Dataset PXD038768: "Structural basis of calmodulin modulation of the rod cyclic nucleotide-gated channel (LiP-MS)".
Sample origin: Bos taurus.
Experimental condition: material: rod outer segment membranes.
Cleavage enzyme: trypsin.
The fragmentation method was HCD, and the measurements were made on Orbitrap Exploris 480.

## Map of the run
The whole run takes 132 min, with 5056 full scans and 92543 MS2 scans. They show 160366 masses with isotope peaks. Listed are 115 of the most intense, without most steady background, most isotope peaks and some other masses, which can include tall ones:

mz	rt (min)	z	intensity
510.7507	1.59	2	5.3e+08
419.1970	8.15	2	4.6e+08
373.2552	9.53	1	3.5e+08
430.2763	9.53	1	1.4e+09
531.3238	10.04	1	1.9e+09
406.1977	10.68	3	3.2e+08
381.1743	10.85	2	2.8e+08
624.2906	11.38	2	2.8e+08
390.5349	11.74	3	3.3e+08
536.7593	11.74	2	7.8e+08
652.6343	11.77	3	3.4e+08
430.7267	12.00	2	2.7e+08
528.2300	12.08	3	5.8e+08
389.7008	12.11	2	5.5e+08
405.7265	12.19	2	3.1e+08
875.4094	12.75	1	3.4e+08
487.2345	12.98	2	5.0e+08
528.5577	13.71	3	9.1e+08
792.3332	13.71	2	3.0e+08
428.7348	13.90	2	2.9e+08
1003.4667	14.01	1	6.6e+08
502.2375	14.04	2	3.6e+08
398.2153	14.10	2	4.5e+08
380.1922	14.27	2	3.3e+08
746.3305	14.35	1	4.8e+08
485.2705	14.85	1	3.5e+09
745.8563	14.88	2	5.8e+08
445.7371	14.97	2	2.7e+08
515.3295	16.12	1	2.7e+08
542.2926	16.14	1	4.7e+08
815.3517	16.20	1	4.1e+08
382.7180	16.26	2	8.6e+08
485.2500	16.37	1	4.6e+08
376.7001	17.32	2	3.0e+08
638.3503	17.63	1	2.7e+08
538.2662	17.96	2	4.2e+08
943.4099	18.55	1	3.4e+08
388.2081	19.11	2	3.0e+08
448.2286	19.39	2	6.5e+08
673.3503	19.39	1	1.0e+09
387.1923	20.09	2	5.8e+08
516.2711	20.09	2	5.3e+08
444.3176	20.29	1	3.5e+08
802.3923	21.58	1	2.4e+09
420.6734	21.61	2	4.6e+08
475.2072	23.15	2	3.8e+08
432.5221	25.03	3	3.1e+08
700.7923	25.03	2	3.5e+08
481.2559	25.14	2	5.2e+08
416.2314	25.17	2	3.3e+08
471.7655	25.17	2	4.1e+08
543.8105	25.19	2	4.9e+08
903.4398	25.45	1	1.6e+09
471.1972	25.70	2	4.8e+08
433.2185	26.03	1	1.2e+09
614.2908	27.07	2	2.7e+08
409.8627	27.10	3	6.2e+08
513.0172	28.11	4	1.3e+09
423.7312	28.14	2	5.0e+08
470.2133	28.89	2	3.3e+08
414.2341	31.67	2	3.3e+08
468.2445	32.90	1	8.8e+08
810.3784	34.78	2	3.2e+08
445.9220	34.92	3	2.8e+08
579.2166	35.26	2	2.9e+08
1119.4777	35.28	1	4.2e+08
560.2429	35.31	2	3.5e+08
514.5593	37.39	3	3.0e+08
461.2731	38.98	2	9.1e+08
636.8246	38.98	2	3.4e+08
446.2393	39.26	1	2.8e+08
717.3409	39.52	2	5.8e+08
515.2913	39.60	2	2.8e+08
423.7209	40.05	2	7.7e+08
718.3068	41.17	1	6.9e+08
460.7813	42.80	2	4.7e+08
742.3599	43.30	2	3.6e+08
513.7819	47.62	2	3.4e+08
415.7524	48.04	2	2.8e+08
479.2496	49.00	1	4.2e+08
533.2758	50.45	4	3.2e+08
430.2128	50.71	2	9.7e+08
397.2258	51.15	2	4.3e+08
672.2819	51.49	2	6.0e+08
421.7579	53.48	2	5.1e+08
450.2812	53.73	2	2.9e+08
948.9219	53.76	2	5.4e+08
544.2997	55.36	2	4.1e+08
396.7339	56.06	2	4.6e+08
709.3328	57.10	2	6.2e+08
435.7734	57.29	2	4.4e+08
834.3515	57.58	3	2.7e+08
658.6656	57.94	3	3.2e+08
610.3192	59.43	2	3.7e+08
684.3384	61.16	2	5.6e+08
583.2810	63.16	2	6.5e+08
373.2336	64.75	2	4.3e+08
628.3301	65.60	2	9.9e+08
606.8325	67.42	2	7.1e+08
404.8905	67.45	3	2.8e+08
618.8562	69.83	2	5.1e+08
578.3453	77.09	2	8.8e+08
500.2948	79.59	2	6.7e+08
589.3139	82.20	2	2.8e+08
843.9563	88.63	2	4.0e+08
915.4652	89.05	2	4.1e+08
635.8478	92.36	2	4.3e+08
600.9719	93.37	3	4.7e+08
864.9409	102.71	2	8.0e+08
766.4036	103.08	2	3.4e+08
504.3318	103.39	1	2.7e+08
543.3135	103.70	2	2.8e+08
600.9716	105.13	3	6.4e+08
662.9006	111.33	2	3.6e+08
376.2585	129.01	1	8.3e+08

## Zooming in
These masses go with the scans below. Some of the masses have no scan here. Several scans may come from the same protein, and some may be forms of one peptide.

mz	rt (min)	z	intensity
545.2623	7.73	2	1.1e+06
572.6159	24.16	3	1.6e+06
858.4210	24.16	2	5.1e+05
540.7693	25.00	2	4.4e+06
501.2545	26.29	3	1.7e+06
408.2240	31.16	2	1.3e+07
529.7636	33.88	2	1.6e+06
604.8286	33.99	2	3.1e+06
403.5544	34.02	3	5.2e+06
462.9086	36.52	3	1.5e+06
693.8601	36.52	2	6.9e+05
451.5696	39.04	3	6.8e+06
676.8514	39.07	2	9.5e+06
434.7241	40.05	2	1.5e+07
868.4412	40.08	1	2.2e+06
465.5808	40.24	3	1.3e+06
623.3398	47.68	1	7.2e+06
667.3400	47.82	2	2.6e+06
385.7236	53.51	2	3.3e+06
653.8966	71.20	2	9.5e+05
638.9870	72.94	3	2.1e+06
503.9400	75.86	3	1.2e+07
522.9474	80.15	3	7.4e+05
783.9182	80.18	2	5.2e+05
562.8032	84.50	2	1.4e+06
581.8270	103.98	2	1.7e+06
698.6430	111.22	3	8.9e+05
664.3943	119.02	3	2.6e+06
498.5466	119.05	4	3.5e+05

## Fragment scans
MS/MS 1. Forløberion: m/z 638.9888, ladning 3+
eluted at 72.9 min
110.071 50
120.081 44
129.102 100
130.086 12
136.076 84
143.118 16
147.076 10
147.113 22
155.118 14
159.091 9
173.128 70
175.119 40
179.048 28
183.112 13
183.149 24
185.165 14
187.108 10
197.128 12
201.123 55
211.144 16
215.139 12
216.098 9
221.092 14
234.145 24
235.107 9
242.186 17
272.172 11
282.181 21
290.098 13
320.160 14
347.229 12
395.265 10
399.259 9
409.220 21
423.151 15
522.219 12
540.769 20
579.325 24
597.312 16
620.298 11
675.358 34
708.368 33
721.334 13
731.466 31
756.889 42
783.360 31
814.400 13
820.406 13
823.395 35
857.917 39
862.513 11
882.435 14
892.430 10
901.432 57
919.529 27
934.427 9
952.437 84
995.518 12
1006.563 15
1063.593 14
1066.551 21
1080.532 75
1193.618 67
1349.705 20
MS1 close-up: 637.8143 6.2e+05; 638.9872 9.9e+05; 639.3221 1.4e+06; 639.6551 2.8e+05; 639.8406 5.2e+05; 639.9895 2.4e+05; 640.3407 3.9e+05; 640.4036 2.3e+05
Assigned peaks: 175.119 [y1 +R] | 409.220 [y3 +AY] | 579.325 [y5 +GI] | 708.368 [y6 +E] | 823.395 [y7 +D] | 952.437 [y8 +E] | 1080.532 [y9 +K] | 540.769 [y9++] | 1193.618 [y10 +L] | 597.312 [y10++] | 1349.705 [y12 +GV] | 675.358 [y12++] | 756.889 [y13++ +Y] | 814.400 [y14++ +D] | 857.917 [y15++ +S] | 901.432 [y16++ +S] | 201.123 [b2 +LS] | 934.427 [y8-H2O] | 892.430 [y16-H2O++] | 183.112 [b2-H2O] | 173.128 [a2] | 221.092 [internal YG] | 235.107 [internal AY] | 242.186 [internal LK] | 290.098 [internal SSD] | 320.160 [internal YGV] | 423.151 [internal SDYG] | 136.076 [Imm-Y]
Likeliest peptide: LSSDYGVLKEDEGIAYR [99%]

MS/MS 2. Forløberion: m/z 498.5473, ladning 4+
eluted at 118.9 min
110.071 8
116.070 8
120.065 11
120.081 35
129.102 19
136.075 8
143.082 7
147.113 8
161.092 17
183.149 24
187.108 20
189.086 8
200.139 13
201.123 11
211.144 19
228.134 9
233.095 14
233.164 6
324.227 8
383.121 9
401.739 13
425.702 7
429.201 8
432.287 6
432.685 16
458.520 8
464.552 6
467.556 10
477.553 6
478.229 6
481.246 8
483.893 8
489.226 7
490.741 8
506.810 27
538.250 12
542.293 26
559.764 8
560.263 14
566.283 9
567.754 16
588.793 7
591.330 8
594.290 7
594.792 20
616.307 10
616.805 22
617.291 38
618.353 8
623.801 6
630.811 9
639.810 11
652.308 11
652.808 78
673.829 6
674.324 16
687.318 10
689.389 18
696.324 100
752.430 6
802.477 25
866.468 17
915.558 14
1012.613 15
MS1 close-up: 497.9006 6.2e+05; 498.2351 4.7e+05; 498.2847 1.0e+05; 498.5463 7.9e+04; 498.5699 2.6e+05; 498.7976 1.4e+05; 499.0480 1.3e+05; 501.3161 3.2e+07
Assigned peaks: 147.113 [y1 +K] | 618.353 [y5] | 689.389 [y6 +A] | 802.477 [y7 +L] | 401.739 [y7++] | 915.558 [y8 +L] | 1012.613 [y9 +P] | 506.810 [y9++] | 542.293 [b6] | 752.430 [b8 +PL] | 866.468 [b9 +N] | 129.102 [y1-H2O]
Likeliest peptide: KEGGLGPLNIPLLADVTRK [99%]

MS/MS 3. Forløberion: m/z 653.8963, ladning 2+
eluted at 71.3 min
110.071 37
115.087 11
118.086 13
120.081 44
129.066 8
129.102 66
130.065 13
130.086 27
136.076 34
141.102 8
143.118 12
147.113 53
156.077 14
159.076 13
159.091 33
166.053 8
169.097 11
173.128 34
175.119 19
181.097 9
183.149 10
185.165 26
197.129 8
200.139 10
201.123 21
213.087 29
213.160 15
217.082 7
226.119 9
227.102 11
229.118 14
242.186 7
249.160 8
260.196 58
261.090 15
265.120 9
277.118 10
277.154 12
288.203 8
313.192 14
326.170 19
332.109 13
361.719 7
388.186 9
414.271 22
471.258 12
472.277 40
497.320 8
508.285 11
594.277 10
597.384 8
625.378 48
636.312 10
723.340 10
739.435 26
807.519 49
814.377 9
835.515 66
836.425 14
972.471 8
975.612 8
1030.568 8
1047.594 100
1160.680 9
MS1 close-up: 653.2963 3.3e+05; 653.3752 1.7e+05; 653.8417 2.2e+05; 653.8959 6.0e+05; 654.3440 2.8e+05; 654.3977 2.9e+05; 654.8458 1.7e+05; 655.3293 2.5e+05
Assigned peaks: 147.113 [y1 +K] | 260.196 [y2 +L] | 472.277 [y4 +PD] | 497.320 [b4] | 625.378 [b5 +Q] | 313.192 [b5++] | 361.719 [b6++ +P] | 835.515 [b7 +L] | 1047.594 [b9 +PD] | 1160.680 [b10 +L] | 129.102 [y1-H2O] | 130.086 [y1-NH3] | 242.186 [y2-H2O] | 1030.568 [b9-NH3] | 597.384 [a5] | 807.519 [a7] | 326.170 [internal LPD]
Likeliest peptide: RLINQPLPDLK [99%]

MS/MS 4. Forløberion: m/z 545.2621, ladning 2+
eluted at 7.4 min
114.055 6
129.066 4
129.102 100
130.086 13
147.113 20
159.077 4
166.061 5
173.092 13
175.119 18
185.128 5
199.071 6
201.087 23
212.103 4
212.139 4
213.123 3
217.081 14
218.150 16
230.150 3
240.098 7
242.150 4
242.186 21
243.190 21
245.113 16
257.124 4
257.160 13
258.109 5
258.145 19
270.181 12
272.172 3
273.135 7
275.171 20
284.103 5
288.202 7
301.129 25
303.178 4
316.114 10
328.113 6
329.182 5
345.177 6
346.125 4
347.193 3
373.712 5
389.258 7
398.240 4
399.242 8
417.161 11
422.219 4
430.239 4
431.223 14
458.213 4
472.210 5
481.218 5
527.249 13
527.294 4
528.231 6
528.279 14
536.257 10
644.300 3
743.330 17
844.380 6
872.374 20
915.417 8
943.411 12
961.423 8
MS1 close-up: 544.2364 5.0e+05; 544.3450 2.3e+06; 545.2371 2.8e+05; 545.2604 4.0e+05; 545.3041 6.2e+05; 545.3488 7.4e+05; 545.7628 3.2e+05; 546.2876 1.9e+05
Assigned peaks: 147.113 [y1 +K] | 218.150 [y2 +A] | 347.193 [y3 +E] | 373.712 [y6++ +RKD] | 431.223 [y7++ +D] | 114.055 [b1 +(+42.01)-A] | 743.330 [b6] | 872.374 [b7 +E] | 943.411 [b8 +A] | 472.210 [b8++] | 129.102 [y1-H2O] | 130.086 [y1-NH3] | 329.182 [y3-H2O] | 422.219 [y7-H2O++] | 201.087 [a2] | 316.114 [a3] | 844.380 [a7] | 915.417 [a8] | 536.257 [p-H2O++]
Likeliest peptide: (+42.01)-ADDRKDEAK [99%]

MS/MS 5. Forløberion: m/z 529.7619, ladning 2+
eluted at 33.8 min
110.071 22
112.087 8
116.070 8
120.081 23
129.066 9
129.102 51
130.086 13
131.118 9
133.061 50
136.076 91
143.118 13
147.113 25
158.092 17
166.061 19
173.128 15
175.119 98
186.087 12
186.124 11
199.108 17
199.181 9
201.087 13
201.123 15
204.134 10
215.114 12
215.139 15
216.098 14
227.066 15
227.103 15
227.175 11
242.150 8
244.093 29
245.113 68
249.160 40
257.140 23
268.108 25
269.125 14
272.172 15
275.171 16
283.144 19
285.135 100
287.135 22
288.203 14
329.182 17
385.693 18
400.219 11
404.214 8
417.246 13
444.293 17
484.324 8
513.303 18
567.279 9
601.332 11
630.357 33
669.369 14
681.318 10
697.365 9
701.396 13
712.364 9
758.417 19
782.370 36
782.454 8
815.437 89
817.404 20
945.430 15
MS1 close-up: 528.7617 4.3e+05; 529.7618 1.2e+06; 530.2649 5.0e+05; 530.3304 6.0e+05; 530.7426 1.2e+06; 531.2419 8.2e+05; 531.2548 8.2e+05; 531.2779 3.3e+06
Assigned peaks: 175.119 [y1 +R] | 444.293 [y4 +GLV] | 630.357 [y6 +GE] | 701.396 [y7 +A] | 758.417 [y8 +G] | 815.437 [y9 +G] | 244.093 [b2 +DQ] | 158.092 [y1-NH3] | 227.066 [b2-NH3] | 216.098 [a2] | 186.087 [internal GGA] | 112.087 [Imm-R-NH3]
Likeliest peptide: DQGGAGEGLVR [85%]

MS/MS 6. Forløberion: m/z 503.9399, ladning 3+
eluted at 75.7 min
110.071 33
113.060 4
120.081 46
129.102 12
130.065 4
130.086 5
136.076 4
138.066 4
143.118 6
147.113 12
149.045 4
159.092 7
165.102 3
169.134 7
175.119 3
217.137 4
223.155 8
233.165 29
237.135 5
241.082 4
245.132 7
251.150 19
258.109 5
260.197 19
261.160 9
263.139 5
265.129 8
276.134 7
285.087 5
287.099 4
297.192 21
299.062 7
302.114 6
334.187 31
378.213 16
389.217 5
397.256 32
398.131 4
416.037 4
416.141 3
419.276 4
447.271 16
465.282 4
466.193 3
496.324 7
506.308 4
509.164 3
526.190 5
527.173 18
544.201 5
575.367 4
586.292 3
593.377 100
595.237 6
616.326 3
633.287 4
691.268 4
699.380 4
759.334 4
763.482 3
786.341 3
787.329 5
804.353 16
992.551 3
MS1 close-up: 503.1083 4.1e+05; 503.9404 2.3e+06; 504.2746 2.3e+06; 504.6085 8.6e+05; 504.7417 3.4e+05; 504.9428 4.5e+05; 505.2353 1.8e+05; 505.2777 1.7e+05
Assigned peaks: 147.113 [y1 +K] | 260.197 [y2 +L] | 397.256 [y3 +H] | 496.324 [y4 +V] | 593.377 [y5 +P] | 297.192 [y5++] | 763.482 [y7 +GI] | 992.551 [y9 +DN] | 261.160 [b2 +LF] | 389.217 [b3 +Q] | 633.287 [b5 +ED] | 804.353 [b7 +NG] | 129.102 [y1-H2O] | 130.086 [y1-NH3] | 616.326 [y11-H2O++] | 786.341 [b7-H2O] | 787.329 [b7-NH3] | 233.165 [a2] | 223.155 [internal HL-CO] | 237.135 [internal VH] | 251.150 [internal HL] | 258.109 [internal QE] | 276.134 [internal FQ] | 287.099 [internal DNG] | 334.187 [internal PVH] | 416.141 [internal EDNG] | 447.271 [internal IPVH] | 110.071 [Imm-H] | 120.081 [Imm-F]
Likeliest peptide: LFQEDNGIPVHLK [90%]; or LFQEDNGLPVHLK [5%]
Mass alone cannot separate the I and L versions.

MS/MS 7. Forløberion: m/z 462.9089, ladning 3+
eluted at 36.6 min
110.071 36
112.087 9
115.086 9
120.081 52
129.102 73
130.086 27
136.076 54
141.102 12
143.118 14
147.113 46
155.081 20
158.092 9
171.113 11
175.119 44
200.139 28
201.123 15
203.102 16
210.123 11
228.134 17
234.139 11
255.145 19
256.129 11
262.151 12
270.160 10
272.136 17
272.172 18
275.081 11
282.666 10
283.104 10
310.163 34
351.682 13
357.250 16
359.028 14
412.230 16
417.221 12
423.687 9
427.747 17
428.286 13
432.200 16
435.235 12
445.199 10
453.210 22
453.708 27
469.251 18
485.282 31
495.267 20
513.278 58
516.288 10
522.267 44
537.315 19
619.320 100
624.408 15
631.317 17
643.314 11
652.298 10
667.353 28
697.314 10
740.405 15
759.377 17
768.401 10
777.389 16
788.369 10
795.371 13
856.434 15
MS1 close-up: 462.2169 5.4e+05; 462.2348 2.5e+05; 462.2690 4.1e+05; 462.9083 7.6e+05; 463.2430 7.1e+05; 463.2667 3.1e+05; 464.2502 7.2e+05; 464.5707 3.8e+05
Assigned peaks: 175.119 [y1 +R] | 272.172 [y2 +P] | 435.235 [y3 +Y] | 522.267 [y4 +S] | 619.320 [y5 +P] | 310.163 [y5++] | 777.389 [y7 +GT] | 412.230 [b4] | 513.278 [b5 +T] | 667.353 [b7 +PG] | 768.401 [b8 +T] | 158.092 [y1-NH3] | 255.145 [y2-NH3] | 351.682 [y6-H2O++] | 759.377 [y7-H2O] | 856.434 [y8-H2O] | 495.267 [b5-H2O] | 485.282 [a5] | 740.405 [a8] | 256.129 [internal TPG] | 112.087 [Imm-R-NH3] | 136.076 [Imm-Y]
Likeliest peptide: RTPGTPGTPSYPR [99%]

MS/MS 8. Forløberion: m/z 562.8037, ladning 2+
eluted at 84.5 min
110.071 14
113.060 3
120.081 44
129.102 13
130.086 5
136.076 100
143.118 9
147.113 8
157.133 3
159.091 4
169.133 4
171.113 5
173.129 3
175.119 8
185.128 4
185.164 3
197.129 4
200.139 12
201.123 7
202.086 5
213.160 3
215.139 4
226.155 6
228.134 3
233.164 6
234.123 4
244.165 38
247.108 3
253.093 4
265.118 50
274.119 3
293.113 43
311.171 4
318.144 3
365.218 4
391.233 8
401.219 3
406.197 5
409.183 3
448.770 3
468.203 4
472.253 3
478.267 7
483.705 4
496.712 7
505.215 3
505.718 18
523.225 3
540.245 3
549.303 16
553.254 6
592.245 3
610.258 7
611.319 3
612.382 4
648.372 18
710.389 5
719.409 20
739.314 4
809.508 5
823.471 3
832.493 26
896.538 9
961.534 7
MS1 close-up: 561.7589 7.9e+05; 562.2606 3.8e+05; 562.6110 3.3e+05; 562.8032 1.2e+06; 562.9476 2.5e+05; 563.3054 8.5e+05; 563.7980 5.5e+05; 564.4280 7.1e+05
Assigned peaks: 147.113 [y1 +K] | 244.165 [y2 +P] | 391.233 [y3 +F] | 478.267 [y4 +S] | 549.303 [y5 +A] | 648.372 [y6 +V] | 719.409 [y7 +A] | 832.493 [y8 +L] | 961.534 [y9 +E] | 293.113 [b2 +YE] | 406.197 [b3 +L] | 129.102 [y1-H2O] | 130.086 [y1-NH3] | 226.155 [y2-H2O] | 265.118 [a2] | 143.118 [internal AV-CO] | 157.133 [internal LA-CO] | 171.113 [internal AV] | 185.128 [internal LA] | 120.081 [Imm-F] | 136.076 [Imm-Y]
Likeliest peptide: YELAVASFPK [99%]

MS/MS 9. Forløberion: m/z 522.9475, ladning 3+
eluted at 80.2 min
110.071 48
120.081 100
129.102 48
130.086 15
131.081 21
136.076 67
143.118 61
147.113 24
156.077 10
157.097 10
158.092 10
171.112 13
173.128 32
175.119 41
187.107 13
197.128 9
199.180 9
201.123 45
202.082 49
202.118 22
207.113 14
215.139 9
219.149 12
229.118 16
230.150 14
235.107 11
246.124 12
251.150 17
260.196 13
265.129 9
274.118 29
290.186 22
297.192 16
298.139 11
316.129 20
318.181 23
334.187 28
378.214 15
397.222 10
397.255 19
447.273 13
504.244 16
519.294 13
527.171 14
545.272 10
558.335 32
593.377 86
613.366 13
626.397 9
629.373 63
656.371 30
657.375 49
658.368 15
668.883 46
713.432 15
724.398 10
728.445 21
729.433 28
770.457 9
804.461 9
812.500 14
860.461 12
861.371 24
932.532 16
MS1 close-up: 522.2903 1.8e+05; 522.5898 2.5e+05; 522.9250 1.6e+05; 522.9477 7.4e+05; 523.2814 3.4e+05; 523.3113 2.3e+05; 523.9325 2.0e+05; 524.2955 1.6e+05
Against scan 6, this peptide measures about 57.02 Da heavier. The peaks in common include that scan's y1, y2, y3, y5 and y5++. Shifted by that mass: scan 6's b2 to 318.181, b7 to 861.371.
Assigned peaks: 147.113 [y1 +K] | 260.196 [y2 +L] | 397.255 [y3 +H] | 593.377 [y5 +PV] | 297.192 [y5++] | 171.112 [b1 +(+57.02)-L] | 318.181 [b2 +F] | 861.371 [b7] | 129.102 [y1-H2O] | 130.086 [y1-NH3] | 143.118 [a1] | 290.186 [a2] | 334.187 [internal PVH] | 447.273 [internal IPVH] | 110.071 [Imm-H] | 120.081 [Imm-F]
Likeliest peptide: (+57.02)-LFQEDNGIPVHLK [90%]

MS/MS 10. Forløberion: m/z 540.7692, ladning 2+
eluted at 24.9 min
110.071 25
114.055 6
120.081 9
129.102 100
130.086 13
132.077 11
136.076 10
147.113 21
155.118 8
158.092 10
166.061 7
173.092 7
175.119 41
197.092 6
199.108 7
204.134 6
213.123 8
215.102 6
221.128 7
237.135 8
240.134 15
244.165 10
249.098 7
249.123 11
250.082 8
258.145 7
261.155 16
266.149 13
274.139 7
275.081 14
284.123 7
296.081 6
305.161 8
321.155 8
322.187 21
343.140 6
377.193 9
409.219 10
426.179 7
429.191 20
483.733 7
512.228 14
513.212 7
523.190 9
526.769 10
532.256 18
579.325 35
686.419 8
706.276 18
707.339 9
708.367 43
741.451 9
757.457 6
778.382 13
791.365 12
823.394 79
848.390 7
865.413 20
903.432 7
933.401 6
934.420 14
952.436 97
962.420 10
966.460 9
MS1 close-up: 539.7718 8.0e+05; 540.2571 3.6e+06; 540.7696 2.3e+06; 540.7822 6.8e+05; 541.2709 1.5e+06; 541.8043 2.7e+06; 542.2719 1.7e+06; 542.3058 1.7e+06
Against scan 1, the neutral mass is about 834.42 Da lighter. Shared peaks include scan 1's y1, y3, y5, y6, y7 and y8.
Assigned peaks: 175.119 [y1 +R] | 409.219 [y3 +AY] | 579.325 [y5 +GI] | 708.367 [y6 +E] | 823.394 [y7 +D] | 952.436 [y8 +E] | 258.145 [b2 +KE] | 158.092 [y1-NH3] | 321.155 [y2-NH3] | 934.420 [y8-H2O] | 240.134 [b2-H2O] | 532.256 [p-NH3++] | 136.076 [Imm-Y]
Likeliest peptide: KEDEGIAYR [99%]

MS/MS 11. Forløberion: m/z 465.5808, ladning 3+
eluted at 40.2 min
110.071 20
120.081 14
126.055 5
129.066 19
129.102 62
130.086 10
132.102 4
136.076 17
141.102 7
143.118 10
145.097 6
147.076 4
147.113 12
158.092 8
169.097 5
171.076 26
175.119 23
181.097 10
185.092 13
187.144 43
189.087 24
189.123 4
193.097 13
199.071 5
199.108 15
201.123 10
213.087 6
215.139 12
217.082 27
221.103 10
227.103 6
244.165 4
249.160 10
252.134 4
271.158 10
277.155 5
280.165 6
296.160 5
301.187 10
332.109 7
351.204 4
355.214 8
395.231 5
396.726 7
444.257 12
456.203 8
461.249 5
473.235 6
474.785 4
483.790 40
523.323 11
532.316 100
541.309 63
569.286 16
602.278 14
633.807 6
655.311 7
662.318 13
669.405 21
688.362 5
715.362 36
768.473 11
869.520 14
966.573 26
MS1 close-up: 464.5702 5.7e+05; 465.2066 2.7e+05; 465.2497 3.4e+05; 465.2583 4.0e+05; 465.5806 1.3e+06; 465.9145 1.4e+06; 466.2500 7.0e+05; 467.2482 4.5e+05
Assigned peaks: 175.119 [y1 +R] | 444.257 [y4 +PTA] | 541.309 [y5 +P] | 271.158 [y5++] | 669.405 [y6 +K] | 768.473 [y7 +V] | 869.520 [y8 +T] | 966.573 [y9 +P] | 483.790 [y9++] | 532.316 [y10++ +P] | 355.214 [y10+++] | 217.082 [b2 +TD] | 332.109 [b3 +D] | 158.092 [y1-NH3] | 474.785 [y9-H2O++] | 199.071 [b2-H2O] | 189.087 [a2] | 181.097 [internal PT-H2O] | 185.092 [internal DP-CO] | 199.108 [internal PT] | 201.123 [internal TV] | 213.087 [internal DP] | 296.160 [internal PPT] | 395.231 [internal PPTV] | 523.323 [internal PPTVK]
Likeliest peptide: TDDPPTVKPPTAR [99%]

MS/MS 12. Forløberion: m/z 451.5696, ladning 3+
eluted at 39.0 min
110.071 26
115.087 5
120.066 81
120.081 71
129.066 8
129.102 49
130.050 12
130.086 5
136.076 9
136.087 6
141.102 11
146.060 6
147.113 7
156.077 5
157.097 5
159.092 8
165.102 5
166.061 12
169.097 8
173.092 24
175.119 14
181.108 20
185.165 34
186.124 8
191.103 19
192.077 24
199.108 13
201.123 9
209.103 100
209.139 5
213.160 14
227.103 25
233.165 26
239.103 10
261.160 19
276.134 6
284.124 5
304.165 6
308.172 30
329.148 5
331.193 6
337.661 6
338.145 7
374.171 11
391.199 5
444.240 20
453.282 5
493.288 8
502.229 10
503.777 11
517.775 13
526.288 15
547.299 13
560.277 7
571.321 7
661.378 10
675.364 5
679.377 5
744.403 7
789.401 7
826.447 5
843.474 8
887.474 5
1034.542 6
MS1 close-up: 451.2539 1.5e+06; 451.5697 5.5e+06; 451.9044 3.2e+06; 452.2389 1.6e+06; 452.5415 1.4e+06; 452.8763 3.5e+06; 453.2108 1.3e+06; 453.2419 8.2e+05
Assigned peaks: 120.066 [y1 +T] | 191.103 [y2 +A] | 209.103 [b2 +AH] | 308.172 [b3 +V] | 493.288 [b5 +GK] | 661.378 [b7 +PA] | 331.193 [b7++] | 887.474 [b9 +PE] | 444.240 [b9++] | 1034.542 [b10 +F] | 517.775 [b10++] | 173.092 [y2-H2O] | 181.108 [a2] | 129.102 [internal VG-CO] | 141.102 [internal PA-CO] | 157.097 [internal VG] | 169.097 [internal PA] | 186.124 [internal GK] | 199.108 [internal PE-CO] | 227.103 [internal PE] | 276.134 [internal FQ] | 374.171 [internal PEF] | 502.229 [internal PEFQ] | 110.071 [Imm-H] | 120.081 [Imm-F]
Likeliest peptide: AHVGKPAPEFQAT [99%]

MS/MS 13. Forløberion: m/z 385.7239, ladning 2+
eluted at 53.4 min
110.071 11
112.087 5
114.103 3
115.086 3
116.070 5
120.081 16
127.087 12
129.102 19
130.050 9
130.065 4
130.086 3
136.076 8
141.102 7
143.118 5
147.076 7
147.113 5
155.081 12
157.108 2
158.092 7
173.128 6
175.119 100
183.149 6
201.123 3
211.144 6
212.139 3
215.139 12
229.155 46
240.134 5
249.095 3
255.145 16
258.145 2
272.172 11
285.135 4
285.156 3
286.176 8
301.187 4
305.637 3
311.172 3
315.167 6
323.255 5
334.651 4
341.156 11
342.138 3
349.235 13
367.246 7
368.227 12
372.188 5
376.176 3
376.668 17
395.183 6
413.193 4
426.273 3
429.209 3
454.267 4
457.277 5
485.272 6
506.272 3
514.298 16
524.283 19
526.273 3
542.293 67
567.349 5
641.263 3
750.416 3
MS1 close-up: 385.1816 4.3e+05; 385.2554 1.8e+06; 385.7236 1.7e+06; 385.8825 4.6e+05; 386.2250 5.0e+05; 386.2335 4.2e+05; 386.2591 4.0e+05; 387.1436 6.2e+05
Assigned peaks: 229.155 [y2 +PL] | 286.176 [y3 +G] | 258.145 [b2 +KE] | 315.167 [b3 +G] | 372.188 [b4 +G] | 485.272 [b5 +L] | 542.293 [b6 +G] | 211.144 [y2-H2O] | 240.134 [b2-H2O] | 524.283 [b6-H2O] | 311.172 [b7-H2O++] | 457.277 [a5] | 514.298 [a6] | 285.156 [internal GGLG]
Likeliest peptide: KEGGLGPL [95%]

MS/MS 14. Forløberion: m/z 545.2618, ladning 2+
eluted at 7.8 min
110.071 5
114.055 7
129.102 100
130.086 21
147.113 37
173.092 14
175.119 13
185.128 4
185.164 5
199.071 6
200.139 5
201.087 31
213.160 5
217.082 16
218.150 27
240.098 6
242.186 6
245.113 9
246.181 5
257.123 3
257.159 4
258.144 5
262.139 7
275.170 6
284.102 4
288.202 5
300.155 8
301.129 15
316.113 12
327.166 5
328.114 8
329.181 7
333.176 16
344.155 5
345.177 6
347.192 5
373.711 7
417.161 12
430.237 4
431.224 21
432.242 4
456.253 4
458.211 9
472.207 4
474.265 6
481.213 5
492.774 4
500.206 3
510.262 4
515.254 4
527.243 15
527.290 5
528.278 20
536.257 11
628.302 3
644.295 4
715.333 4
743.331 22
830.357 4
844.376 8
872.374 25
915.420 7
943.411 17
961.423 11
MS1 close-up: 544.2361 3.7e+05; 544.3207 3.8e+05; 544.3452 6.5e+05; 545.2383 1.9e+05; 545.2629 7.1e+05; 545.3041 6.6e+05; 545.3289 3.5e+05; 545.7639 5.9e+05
Same precursor as scan 4 and at about the same time. The peaks in common include that scan's b7, b8, b8++, y1, y2, y3, y6++ and y7++.
Assigned peaks: 147.113 [y1 +K] | 218.150 [y2 +A] | 347.192 [y3 +E] | 373.711 [y6++ +RKD] | 431.224 [y7++ +D] | 114.055 [b1 +(+42.01)-A] | 500.206 [b4 +DDR] | 628.302 [b5 +K] | 743.331 [b6 +D] | 872.374 [b7 +E] | 943.411 [b8 +A] | 472.207 [b8++] | 129.102 [y1-H2O] | 130.086 [y1-NH3] | 200.139 [y2-H2O] | 329.181 [y3-H2O] | 201.087 [a2] | 316.113 [a3] | 715.333 [a6] | 844.376 [a7] | 915.420 [a8] | 536.257 [p-H2O++] | 515.254 [internal DDRK]
Likeliest peptide: (+42.01)-ADDRKDEAK [99%]

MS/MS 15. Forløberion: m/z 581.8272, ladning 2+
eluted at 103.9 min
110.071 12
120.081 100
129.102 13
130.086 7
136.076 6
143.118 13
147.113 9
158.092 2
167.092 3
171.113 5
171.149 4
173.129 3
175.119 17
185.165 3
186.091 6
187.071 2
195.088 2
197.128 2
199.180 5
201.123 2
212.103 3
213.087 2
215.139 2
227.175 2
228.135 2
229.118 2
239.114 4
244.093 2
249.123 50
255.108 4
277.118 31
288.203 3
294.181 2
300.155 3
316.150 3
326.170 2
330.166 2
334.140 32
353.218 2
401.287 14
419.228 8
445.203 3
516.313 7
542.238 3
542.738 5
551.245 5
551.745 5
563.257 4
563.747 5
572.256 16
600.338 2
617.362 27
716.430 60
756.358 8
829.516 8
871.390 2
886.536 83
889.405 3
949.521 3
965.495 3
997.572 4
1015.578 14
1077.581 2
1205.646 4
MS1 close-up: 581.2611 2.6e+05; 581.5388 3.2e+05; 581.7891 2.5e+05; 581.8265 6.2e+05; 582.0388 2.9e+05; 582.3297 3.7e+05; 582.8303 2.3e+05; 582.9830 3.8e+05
Assigned peaks: 175.119 [y1 +R] | 288.203 [y2 +I] | 401.287 [y3 +L] | 516.313 [y4 +D] | 617.362 [y5 +T] | 716.430 [y6 +V] | 829.516 [y7 +I] | 886.536 [y8 +G] | 1015.578 [y9 +E] | 277.118 [b2 +FE] | 334.140 [b3 +G] | 158.092 [y1-NH3] | 600.338 [y5-NH3] | 997.572 [y9-H2O] | 249.123 [a2] | 143.118 [internal GI-CO] | 171.113 [internal GI] | 173.129 [internal VT-CO] | 187.071 [internal EG] | 199.180 [internal LI-CO] | 201.123 [internal VT] | 227.175 [internal LI] | 229.118 [internal DL] | 300.155 [internal EGI] | 316.150 [internal VTD] | 330.166 [internal TDL] | 120.081 [Imm-F]
Likeliest peptide: FEGIVTDLIR [99%]

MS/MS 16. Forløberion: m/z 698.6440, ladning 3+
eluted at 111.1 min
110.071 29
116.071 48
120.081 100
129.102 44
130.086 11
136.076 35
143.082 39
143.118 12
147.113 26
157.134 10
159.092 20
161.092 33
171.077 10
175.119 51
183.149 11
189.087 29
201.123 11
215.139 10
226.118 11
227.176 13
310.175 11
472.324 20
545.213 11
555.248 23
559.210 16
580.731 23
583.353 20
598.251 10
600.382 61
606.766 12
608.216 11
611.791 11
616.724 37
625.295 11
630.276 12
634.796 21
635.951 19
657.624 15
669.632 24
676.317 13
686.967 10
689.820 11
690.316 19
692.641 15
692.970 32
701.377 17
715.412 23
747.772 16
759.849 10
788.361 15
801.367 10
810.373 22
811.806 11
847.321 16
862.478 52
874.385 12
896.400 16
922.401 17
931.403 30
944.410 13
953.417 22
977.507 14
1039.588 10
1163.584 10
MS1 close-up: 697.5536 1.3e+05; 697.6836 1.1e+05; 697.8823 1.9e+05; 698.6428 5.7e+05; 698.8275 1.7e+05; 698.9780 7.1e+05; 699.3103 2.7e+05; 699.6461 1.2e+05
Assigned peaks: 175.119 [y1 +R] | 472.324 [y4 +ALL] | 600.382 [y5 +Q] | 715.412 [y6 +D] | 862.478 [y7 +F] | 977.507 [y8 +D] | 759.849 [y13++] | 810.373 [y14++ +T] | 896.400 [y16++ +GD] | 953.417 [y17++ +N] | 635.951 [y17+++] | 669.632 [y18+++ +T] | 189.087 [b2 +ST] | 583.353 [y5-NH3] | 801.367 [y14-H2O++] | 944.410 [y17-H2O++] | 171.077 [b2-H2O] | 161.092 [a2] | 692.641 [p-H2O+++] | 692.970 [p-NH3+++] | 227.176 [internal LL] | 120.081 [Imm-F]
Likeliest peptide: STNGDTFLGGEDFDQALLR with a potassium ion in place of a proton (+37.956 Da) (unlocalised) [90%]

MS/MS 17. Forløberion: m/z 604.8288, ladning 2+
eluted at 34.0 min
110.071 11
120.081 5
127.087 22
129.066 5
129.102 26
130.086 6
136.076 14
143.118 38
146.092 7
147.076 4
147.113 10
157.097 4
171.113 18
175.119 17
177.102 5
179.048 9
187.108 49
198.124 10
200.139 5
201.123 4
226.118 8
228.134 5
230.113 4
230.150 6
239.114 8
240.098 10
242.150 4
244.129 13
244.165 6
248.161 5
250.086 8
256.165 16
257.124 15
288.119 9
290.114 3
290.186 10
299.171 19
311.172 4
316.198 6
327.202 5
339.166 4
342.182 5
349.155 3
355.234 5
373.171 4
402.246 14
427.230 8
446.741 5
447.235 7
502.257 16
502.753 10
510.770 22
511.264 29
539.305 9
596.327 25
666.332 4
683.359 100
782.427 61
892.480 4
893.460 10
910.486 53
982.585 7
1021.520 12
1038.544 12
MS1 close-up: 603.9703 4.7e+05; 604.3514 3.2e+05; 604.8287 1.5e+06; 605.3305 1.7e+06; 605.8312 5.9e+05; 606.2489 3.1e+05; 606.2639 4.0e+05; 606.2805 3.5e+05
Assigned peaks: 175.119 [y1 +R] | 402.246 [y4 +GGL] | 539.305 [y5 +H] | 596.327 [y6 +G] | 683.359 [y7 +S] | 342.182 [y7++] | 782.427 [y8 +V] | 910.486 [y9 +Q] | 1038.544 [y10 +Q] | 171.113 [b2 +GL] | 299.171 [b3 +Q] | 427.230 [b4 +Q] | 666.332 [y7-NH3] | 892.480 [y9-H2O] | 893.460 [y9-NH3] | 446.741 [y9-H2O++] | 447.235 [y9-NH3++] | 1021.520 [y10-NH3] | 510.770 [y10-H2O++] | 511.264 [y10-NH3++] | 143.118 [a2] | 187.108 [internal VS] | 200.139 [internal QV-CO] | 226.118 [internal VSG-H2O] | 228.134 [internal QV] | 242.150 [internal LQ] | 244.129 [internal VSG] | 257.124 [internal QQ] | 110.071 [Imm-H]
Likeliest peptide: GLQQVSGHGGLR [99%]

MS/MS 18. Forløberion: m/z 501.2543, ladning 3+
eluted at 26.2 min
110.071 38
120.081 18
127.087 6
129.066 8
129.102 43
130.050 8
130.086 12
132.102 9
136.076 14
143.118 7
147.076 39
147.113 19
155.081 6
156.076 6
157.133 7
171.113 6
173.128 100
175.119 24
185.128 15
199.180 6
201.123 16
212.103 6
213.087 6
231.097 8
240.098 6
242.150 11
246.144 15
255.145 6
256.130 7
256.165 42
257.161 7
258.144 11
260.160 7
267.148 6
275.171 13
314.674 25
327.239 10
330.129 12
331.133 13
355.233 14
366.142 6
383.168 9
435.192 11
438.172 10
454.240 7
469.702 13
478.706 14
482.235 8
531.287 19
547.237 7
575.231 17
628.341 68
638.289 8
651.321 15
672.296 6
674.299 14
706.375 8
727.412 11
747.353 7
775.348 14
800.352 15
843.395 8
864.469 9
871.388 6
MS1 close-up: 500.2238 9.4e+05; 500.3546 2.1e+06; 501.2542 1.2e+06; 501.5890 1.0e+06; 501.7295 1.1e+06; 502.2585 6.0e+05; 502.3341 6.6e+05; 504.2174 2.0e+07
Assigned peaks: 147.113 [y1 +K] | 531.287 [y6] | 628.341 [y7 +P] | 314.674 [y7++] | 727.412 [y8 +V] | 864.469 [y9 +H] | 651.321 [y13++] | 201.123 [b2 +SL] | 638.289 [b6] | 775.348 [b7 +H] | 129.102 [y1-H2O] | 130.086 [y1-NH3] | 173.128 [a2] | 747.353 [a7] | 212.103 [internal PGG] | 383.168 [internal PGGGN] | 438.172 [internal DNAH] | 482.235 [internal PGGGNV] | 110.071 [Imm-H]
Likeliest peptide: SLDNAHHVPGGGNVK [90%]

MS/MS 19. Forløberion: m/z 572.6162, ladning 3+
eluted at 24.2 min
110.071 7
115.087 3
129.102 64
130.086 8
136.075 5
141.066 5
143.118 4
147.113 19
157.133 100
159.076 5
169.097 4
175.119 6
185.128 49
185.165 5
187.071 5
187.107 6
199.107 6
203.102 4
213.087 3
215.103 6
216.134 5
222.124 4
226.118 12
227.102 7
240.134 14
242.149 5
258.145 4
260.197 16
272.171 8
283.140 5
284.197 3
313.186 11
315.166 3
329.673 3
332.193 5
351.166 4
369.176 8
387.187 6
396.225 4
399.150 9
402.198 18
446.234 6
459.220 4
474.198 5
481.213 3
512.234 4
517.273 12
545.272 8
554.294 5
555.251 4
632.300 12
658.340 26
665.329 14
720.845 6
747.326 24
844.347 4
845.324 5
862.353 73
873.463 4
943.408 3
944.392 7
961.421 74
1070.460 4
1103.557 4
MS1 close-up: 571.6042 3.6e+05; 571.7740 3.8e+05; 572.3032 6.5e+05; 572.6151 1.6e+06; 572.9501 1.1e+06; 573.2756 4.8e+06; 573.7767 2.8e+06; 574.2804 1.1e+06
Assigned peaks: 147.113 [y1 +K] | 260.197 [y2 +L] | 658.340 [y6] | 329.673 [y6++] | 873.463 [y8 +SK] | 1103.557 [y10 +TE] | 665.329 [y12++ +PE] | 258.145 [b2 +EK] | 387.187 [b3 +E] | 129.102 [y1-H2O] | 130.086 [y1-NH3] | 720.845 [y13-H2O++] | 240.134 [b2-H2O] | 369.176 [b3-H2O]
Likeliest peptide: EKEPETESKPGEDLK [99%]

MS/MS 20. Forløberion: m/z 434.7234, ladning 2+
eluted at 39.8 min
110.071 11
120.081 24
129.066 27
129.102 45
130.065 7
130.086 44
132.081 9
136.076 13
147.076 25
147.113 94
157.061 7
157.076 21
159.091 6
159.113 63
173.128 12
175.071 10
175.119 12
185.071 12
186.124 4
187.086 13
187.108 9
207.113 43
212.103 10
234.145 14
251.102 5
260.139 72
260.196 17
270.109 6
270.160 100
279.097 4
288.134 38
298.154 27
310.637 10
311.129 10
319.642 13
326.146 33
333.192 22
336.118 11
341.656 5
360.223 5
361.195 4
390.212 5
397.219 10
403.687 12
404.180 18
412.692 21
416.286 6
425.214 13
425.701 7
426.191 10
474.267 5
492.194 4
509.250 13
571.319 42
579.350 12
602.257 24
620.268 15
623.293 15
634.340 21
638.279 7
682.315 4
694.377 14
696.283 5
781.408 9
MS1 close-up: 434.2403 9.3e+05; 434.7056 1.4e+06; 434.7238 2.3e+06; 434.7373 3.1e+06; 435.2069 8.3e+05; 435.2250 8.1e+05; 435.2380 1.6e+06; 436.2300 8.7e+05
Assigned peaks: 147.113 [y1 +K] | 260.196 [y2 +L] | 416.286 [y4 +GV] | 579.350 [y5 +Y] | 694.377 [y6 +D] | 781.408 [y7 +S] | 175.071 [b2 +SS] | 129.102 [y1-H2O] | 130.086 [y1-NH3] | 157.061 [b2-H2O] | 147.076 [a2] | 336.118 [internal DYG] | 136.076 [Imm-Y]
Likeliest peptide: SSDYGVLK [99%]

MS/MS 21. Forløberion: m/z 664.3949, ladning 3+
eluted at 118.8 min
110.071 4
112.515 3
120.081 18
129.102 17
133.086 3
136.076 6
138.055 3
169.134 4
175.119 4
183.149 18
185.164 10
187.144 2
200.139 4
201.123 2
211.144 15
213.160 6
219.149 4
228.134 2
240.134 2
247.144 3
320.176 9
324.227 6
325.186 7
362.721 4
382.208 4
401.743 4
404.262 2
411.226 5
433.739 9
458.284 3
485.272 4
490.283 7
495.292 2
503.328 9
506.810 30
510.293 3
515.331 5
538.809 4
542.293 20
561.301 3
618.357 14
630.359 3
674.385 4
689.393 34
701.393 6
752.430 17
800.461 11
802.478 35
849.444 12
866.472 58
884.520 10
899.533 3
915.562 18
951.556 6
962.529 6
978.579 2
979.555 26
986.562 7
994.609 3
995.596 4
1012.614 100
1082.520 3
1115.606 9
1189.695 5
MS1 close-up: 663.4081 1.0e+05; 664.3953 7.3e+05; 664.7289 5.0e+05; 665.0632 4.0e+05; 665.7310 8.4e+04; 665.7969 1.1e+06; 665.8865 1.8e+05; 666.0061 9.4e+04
Same neutral mass as scan 2, in a different charge state and at about the same time. Shared peaks include that scan's b9, y5, y6, y7, y7++, y8, y9 and y9++.
Assigned peaks: 404.262 [y3 +TRK] | 503.328 [y4 +V] | 618.357 [y5 +D] | 689.393 [y6 +A] | 802.478 [y7 +L] | 401.743 [y7++] | 915.562 [y8 +L] | 458.284 [y8++] | 1012.614 [y9 +P] | 506.810 [y9++] | 485.272 [b5] | 542.293 [b6 +G] | 320.176 [b7++ +P] | 752.430 [b8 +L] | 866.472 [b9 +N] | 433.739 [b9++] | 979.555 [b10 +I] | 490.283 [b10++] | 538.809 [b11++ +P] | 1189.695 [b12 +L] | 129.102 [y1-H2O] | 994.609 [y9-H2O] | 995.596 [y9-NH3] | 240.134 [b2-H2O] | 849.444 [b9-NH3] | 962.529 [b10-NH3] | 951.556 [a10] | 183.149 [internal PL-CO] | 200.139 [internal LN-CO] | 201.123 [internal VT] | 211.144 [internal PL] | 228.134 [internal LN] | 324.227 [internal IPL] | 325.186 [internal PLN] | 382.208 [internal GPLN] | 510.293 [internal PLLAD]
Likeliest peptide: KEGGLGPLNIPLLADVTRK [99%]

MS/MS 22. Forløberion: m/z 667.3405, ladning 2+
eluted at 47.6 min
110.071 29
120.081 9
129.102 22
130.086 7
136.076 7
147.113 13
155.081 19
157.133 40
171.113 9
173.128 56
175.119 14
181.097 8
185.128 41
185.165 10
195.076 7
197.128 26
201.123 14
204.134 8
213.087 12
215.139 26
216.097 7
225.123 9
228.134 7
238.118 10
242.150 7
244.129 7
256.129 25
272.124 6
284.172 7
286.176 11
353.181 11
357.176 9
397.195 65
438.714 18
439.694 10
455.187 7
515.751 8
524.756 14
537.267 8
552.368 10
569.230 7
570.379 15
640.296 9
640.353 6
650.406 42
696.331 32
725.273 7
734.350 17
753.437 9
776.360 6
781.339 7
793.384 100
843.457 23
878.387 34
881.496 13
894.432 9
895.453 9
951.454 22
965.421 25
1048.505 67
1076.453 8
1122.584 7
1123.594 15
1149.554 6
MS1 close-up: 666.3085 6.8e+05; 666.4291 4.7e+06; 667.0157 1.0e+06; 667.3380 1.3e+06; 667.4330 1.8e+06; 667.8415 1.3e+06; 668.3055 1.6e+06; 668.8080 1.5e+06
Assigned peaks: 175.119 [y1 +R] | 696.331 [y6] | 793.384 [y7 +P] | 397.195 [y7++] | 894.432 [y8 +T] | 951.454 [y9 +G] | 1048.505 [y10 +P] | 524.756 [y10++] | 1149.554 [y11 +T] | 185.128 [b2 +AI] | 286.176 [b3 +T] | 776.360 [y7-NH3] | 438.714 [y8-H2O++] | 515.751 [y10-H2O++] | 157.133 [a2] | 155.081 [internal PG] | 197.128 [internal IT-H2O] | 215.139 [internal IT] | 238.118 [internal TPG-H2O] | 256.129 [internal TPG] | 353.181 [internal PGTP] | 357.176 [internal TPGT] | 537.267 [internal PGTPPS] | 136.076 [Imm-Y]
Likeliest peptide: AITPGTPPSYSSR [99%]

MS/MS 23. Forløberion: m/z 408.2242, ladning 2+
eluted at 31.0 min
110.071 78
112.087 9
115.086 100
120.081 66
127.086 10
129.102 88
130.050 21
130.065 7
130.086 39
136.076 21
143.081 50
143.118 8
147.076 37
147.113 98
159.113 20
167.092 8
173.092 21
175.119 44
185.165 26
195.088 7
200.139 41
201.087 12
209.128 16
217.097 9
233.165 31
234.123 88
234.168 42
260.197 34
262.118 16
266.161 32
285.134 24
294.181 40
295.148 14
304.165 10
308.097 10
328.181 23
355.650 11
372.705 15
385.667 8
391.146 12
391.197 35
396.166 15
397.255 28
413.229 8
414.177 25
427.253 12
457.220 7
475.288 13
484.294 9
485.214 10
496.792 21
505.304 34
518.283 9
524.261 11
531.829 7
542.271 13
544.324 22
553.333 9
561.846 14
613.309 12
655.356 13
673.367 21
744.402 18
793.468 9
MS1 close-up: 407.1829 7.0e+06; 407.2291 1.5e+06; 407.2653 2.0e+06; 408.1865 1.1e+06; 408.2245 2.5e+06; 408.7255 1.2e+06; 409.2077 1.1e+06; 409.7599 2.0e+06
Assigned peaks: 260.197 [y2 +KL] | 397.255 [y3 +H] | 544.324 [y4 +F] | 673.367 [y5 +E] | 744.402 [y6 +A] | 372.705 [y6++] | 143.081 [b2 +AA] | 655.356 [y5-H2O] | 328.181 [y5-H2O++] | 115.086 [a2] | 396.166 [internal EFH-H2O] | 413.229 [internal FHK] | 414.177 [internal EFH] | 485.214 [internal AEFH] | 542.271 [internal EFHK] | 110.071 [Imm-H] | 120.081 [Imm-F]
Likeliest peptide: AAEFHKL [98%]

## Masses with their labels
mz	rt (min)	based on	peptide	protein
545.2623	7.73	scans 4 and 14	(+42.01)-ADDRKDEAK	MAP2
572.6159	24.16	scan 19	EKEPETESKPGEDLK	MAP2
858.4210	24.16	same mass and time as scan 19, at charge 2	EKEPETESKPGEDLK	MAP2
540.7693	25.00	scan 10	KEDEGIAYR	PRDX2
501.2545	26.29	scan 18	SLDNAHHVPGGGNVK	MAP2
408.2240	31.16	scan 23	AAEFHKL	PRDX2
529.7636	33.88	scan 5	DQGGAGEGLVR	MAP2
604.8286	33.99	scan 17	GLQQVSGHGGLR	NDUFA12
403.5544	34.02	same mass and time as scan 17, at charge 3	GLQQVSGHGGLR	NDUFA12
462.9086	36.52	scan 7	RTPGTPGTPSYPR	MAP2
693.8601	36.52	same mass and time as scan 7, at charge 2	RTPGTPGTPSYPR	MAP2
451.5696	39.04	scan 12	AHVGKPAPEFQAT	PRDX2
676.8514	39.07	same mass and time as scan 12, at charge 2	AHVGKPAPEFQAT	PRDX2
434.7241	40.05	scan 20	SSDYGVLK	PRDX2
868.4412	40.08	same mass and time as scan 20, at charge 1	SSDYGVLK	PRDX2
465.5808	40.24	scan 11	TDDPPTVKPPTAR	NDUFA12
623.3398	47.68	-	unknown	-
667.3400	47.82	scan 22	AITPGTPPSYSSR	MAP2
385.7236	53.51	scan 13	KEGGLGPL	PRDX2
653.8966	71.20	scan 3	RLINQPLPDLK	MAP2
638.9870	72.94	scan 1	LSSDYGVLKEDEGIAYR	PRDX2
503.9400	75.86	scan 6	LFQEDNGIPVHLK	COX7A2 (or a close relative)
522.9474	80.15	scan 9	(+57.02)-LFQEDNGIPVHLK	COX7A2 (or a close relative)
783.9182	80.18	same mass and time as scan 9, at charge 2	(+57.02)-LFQEDNGIPVHLK	COX7A2 (or a close relative)
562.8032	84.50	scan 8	YELAVASFPK	COX7A2
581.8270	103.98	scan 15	FEGIVTDLIR	HSPA9
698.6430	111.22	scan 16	STNGDTFLGGEDFDQALLR with a potassium ion in place of a proton (+37.956 Da); the site is not settled	HSPA9
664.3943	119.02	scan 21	KEGGLGPLNIPLLADVTRK	PRDX2
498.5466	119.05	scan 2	KEGGLGPLNIPLLADVTRK	PRDX2

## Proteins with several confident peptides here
- Scans 1, 2, 10, 12, 13, 20, 21 and 23: 7 peptides of Peroxiredoxin-2 (PRDX2, Q9BGI3). These scans cover residues 7-19, 63-69 and 93-128 of its 199 residues.
- Scans 3, 4, 5, 7, 14, 18, 19 and 22: 7 peptides of Microtubule-associated protein (MAP2, F1MEW3). These scans cover residues 2-10, 33-43, 344-358, 1774-1798, 1835-1845 and 1916-1930 of its 2001 residues.
- Scans 6, 8 and 9: 2 peptides of Cytochrome c oxidase subunit 7A2, mitochondrial (COX7A2, P13184). These scans cover residues 34-46 and 71-80 of its 83 residues. 1 of the peptides could also come from a close relative.
- Scans 11 and 17: 2 peptides of NADH dehydrogenase [ubiquinone] 1 alpha subcomplex subunit 12 (NDUFA12, O97725). These scans cover residues 10-21 and 94-106 of its 145 residues.
- Scans 15 and 16: 2 peptides of Stress-70 protein, mitochondrial (HSPA9, Q3ZCH0). These scans cover residues 266-284 and 351-360 of its 679 residues.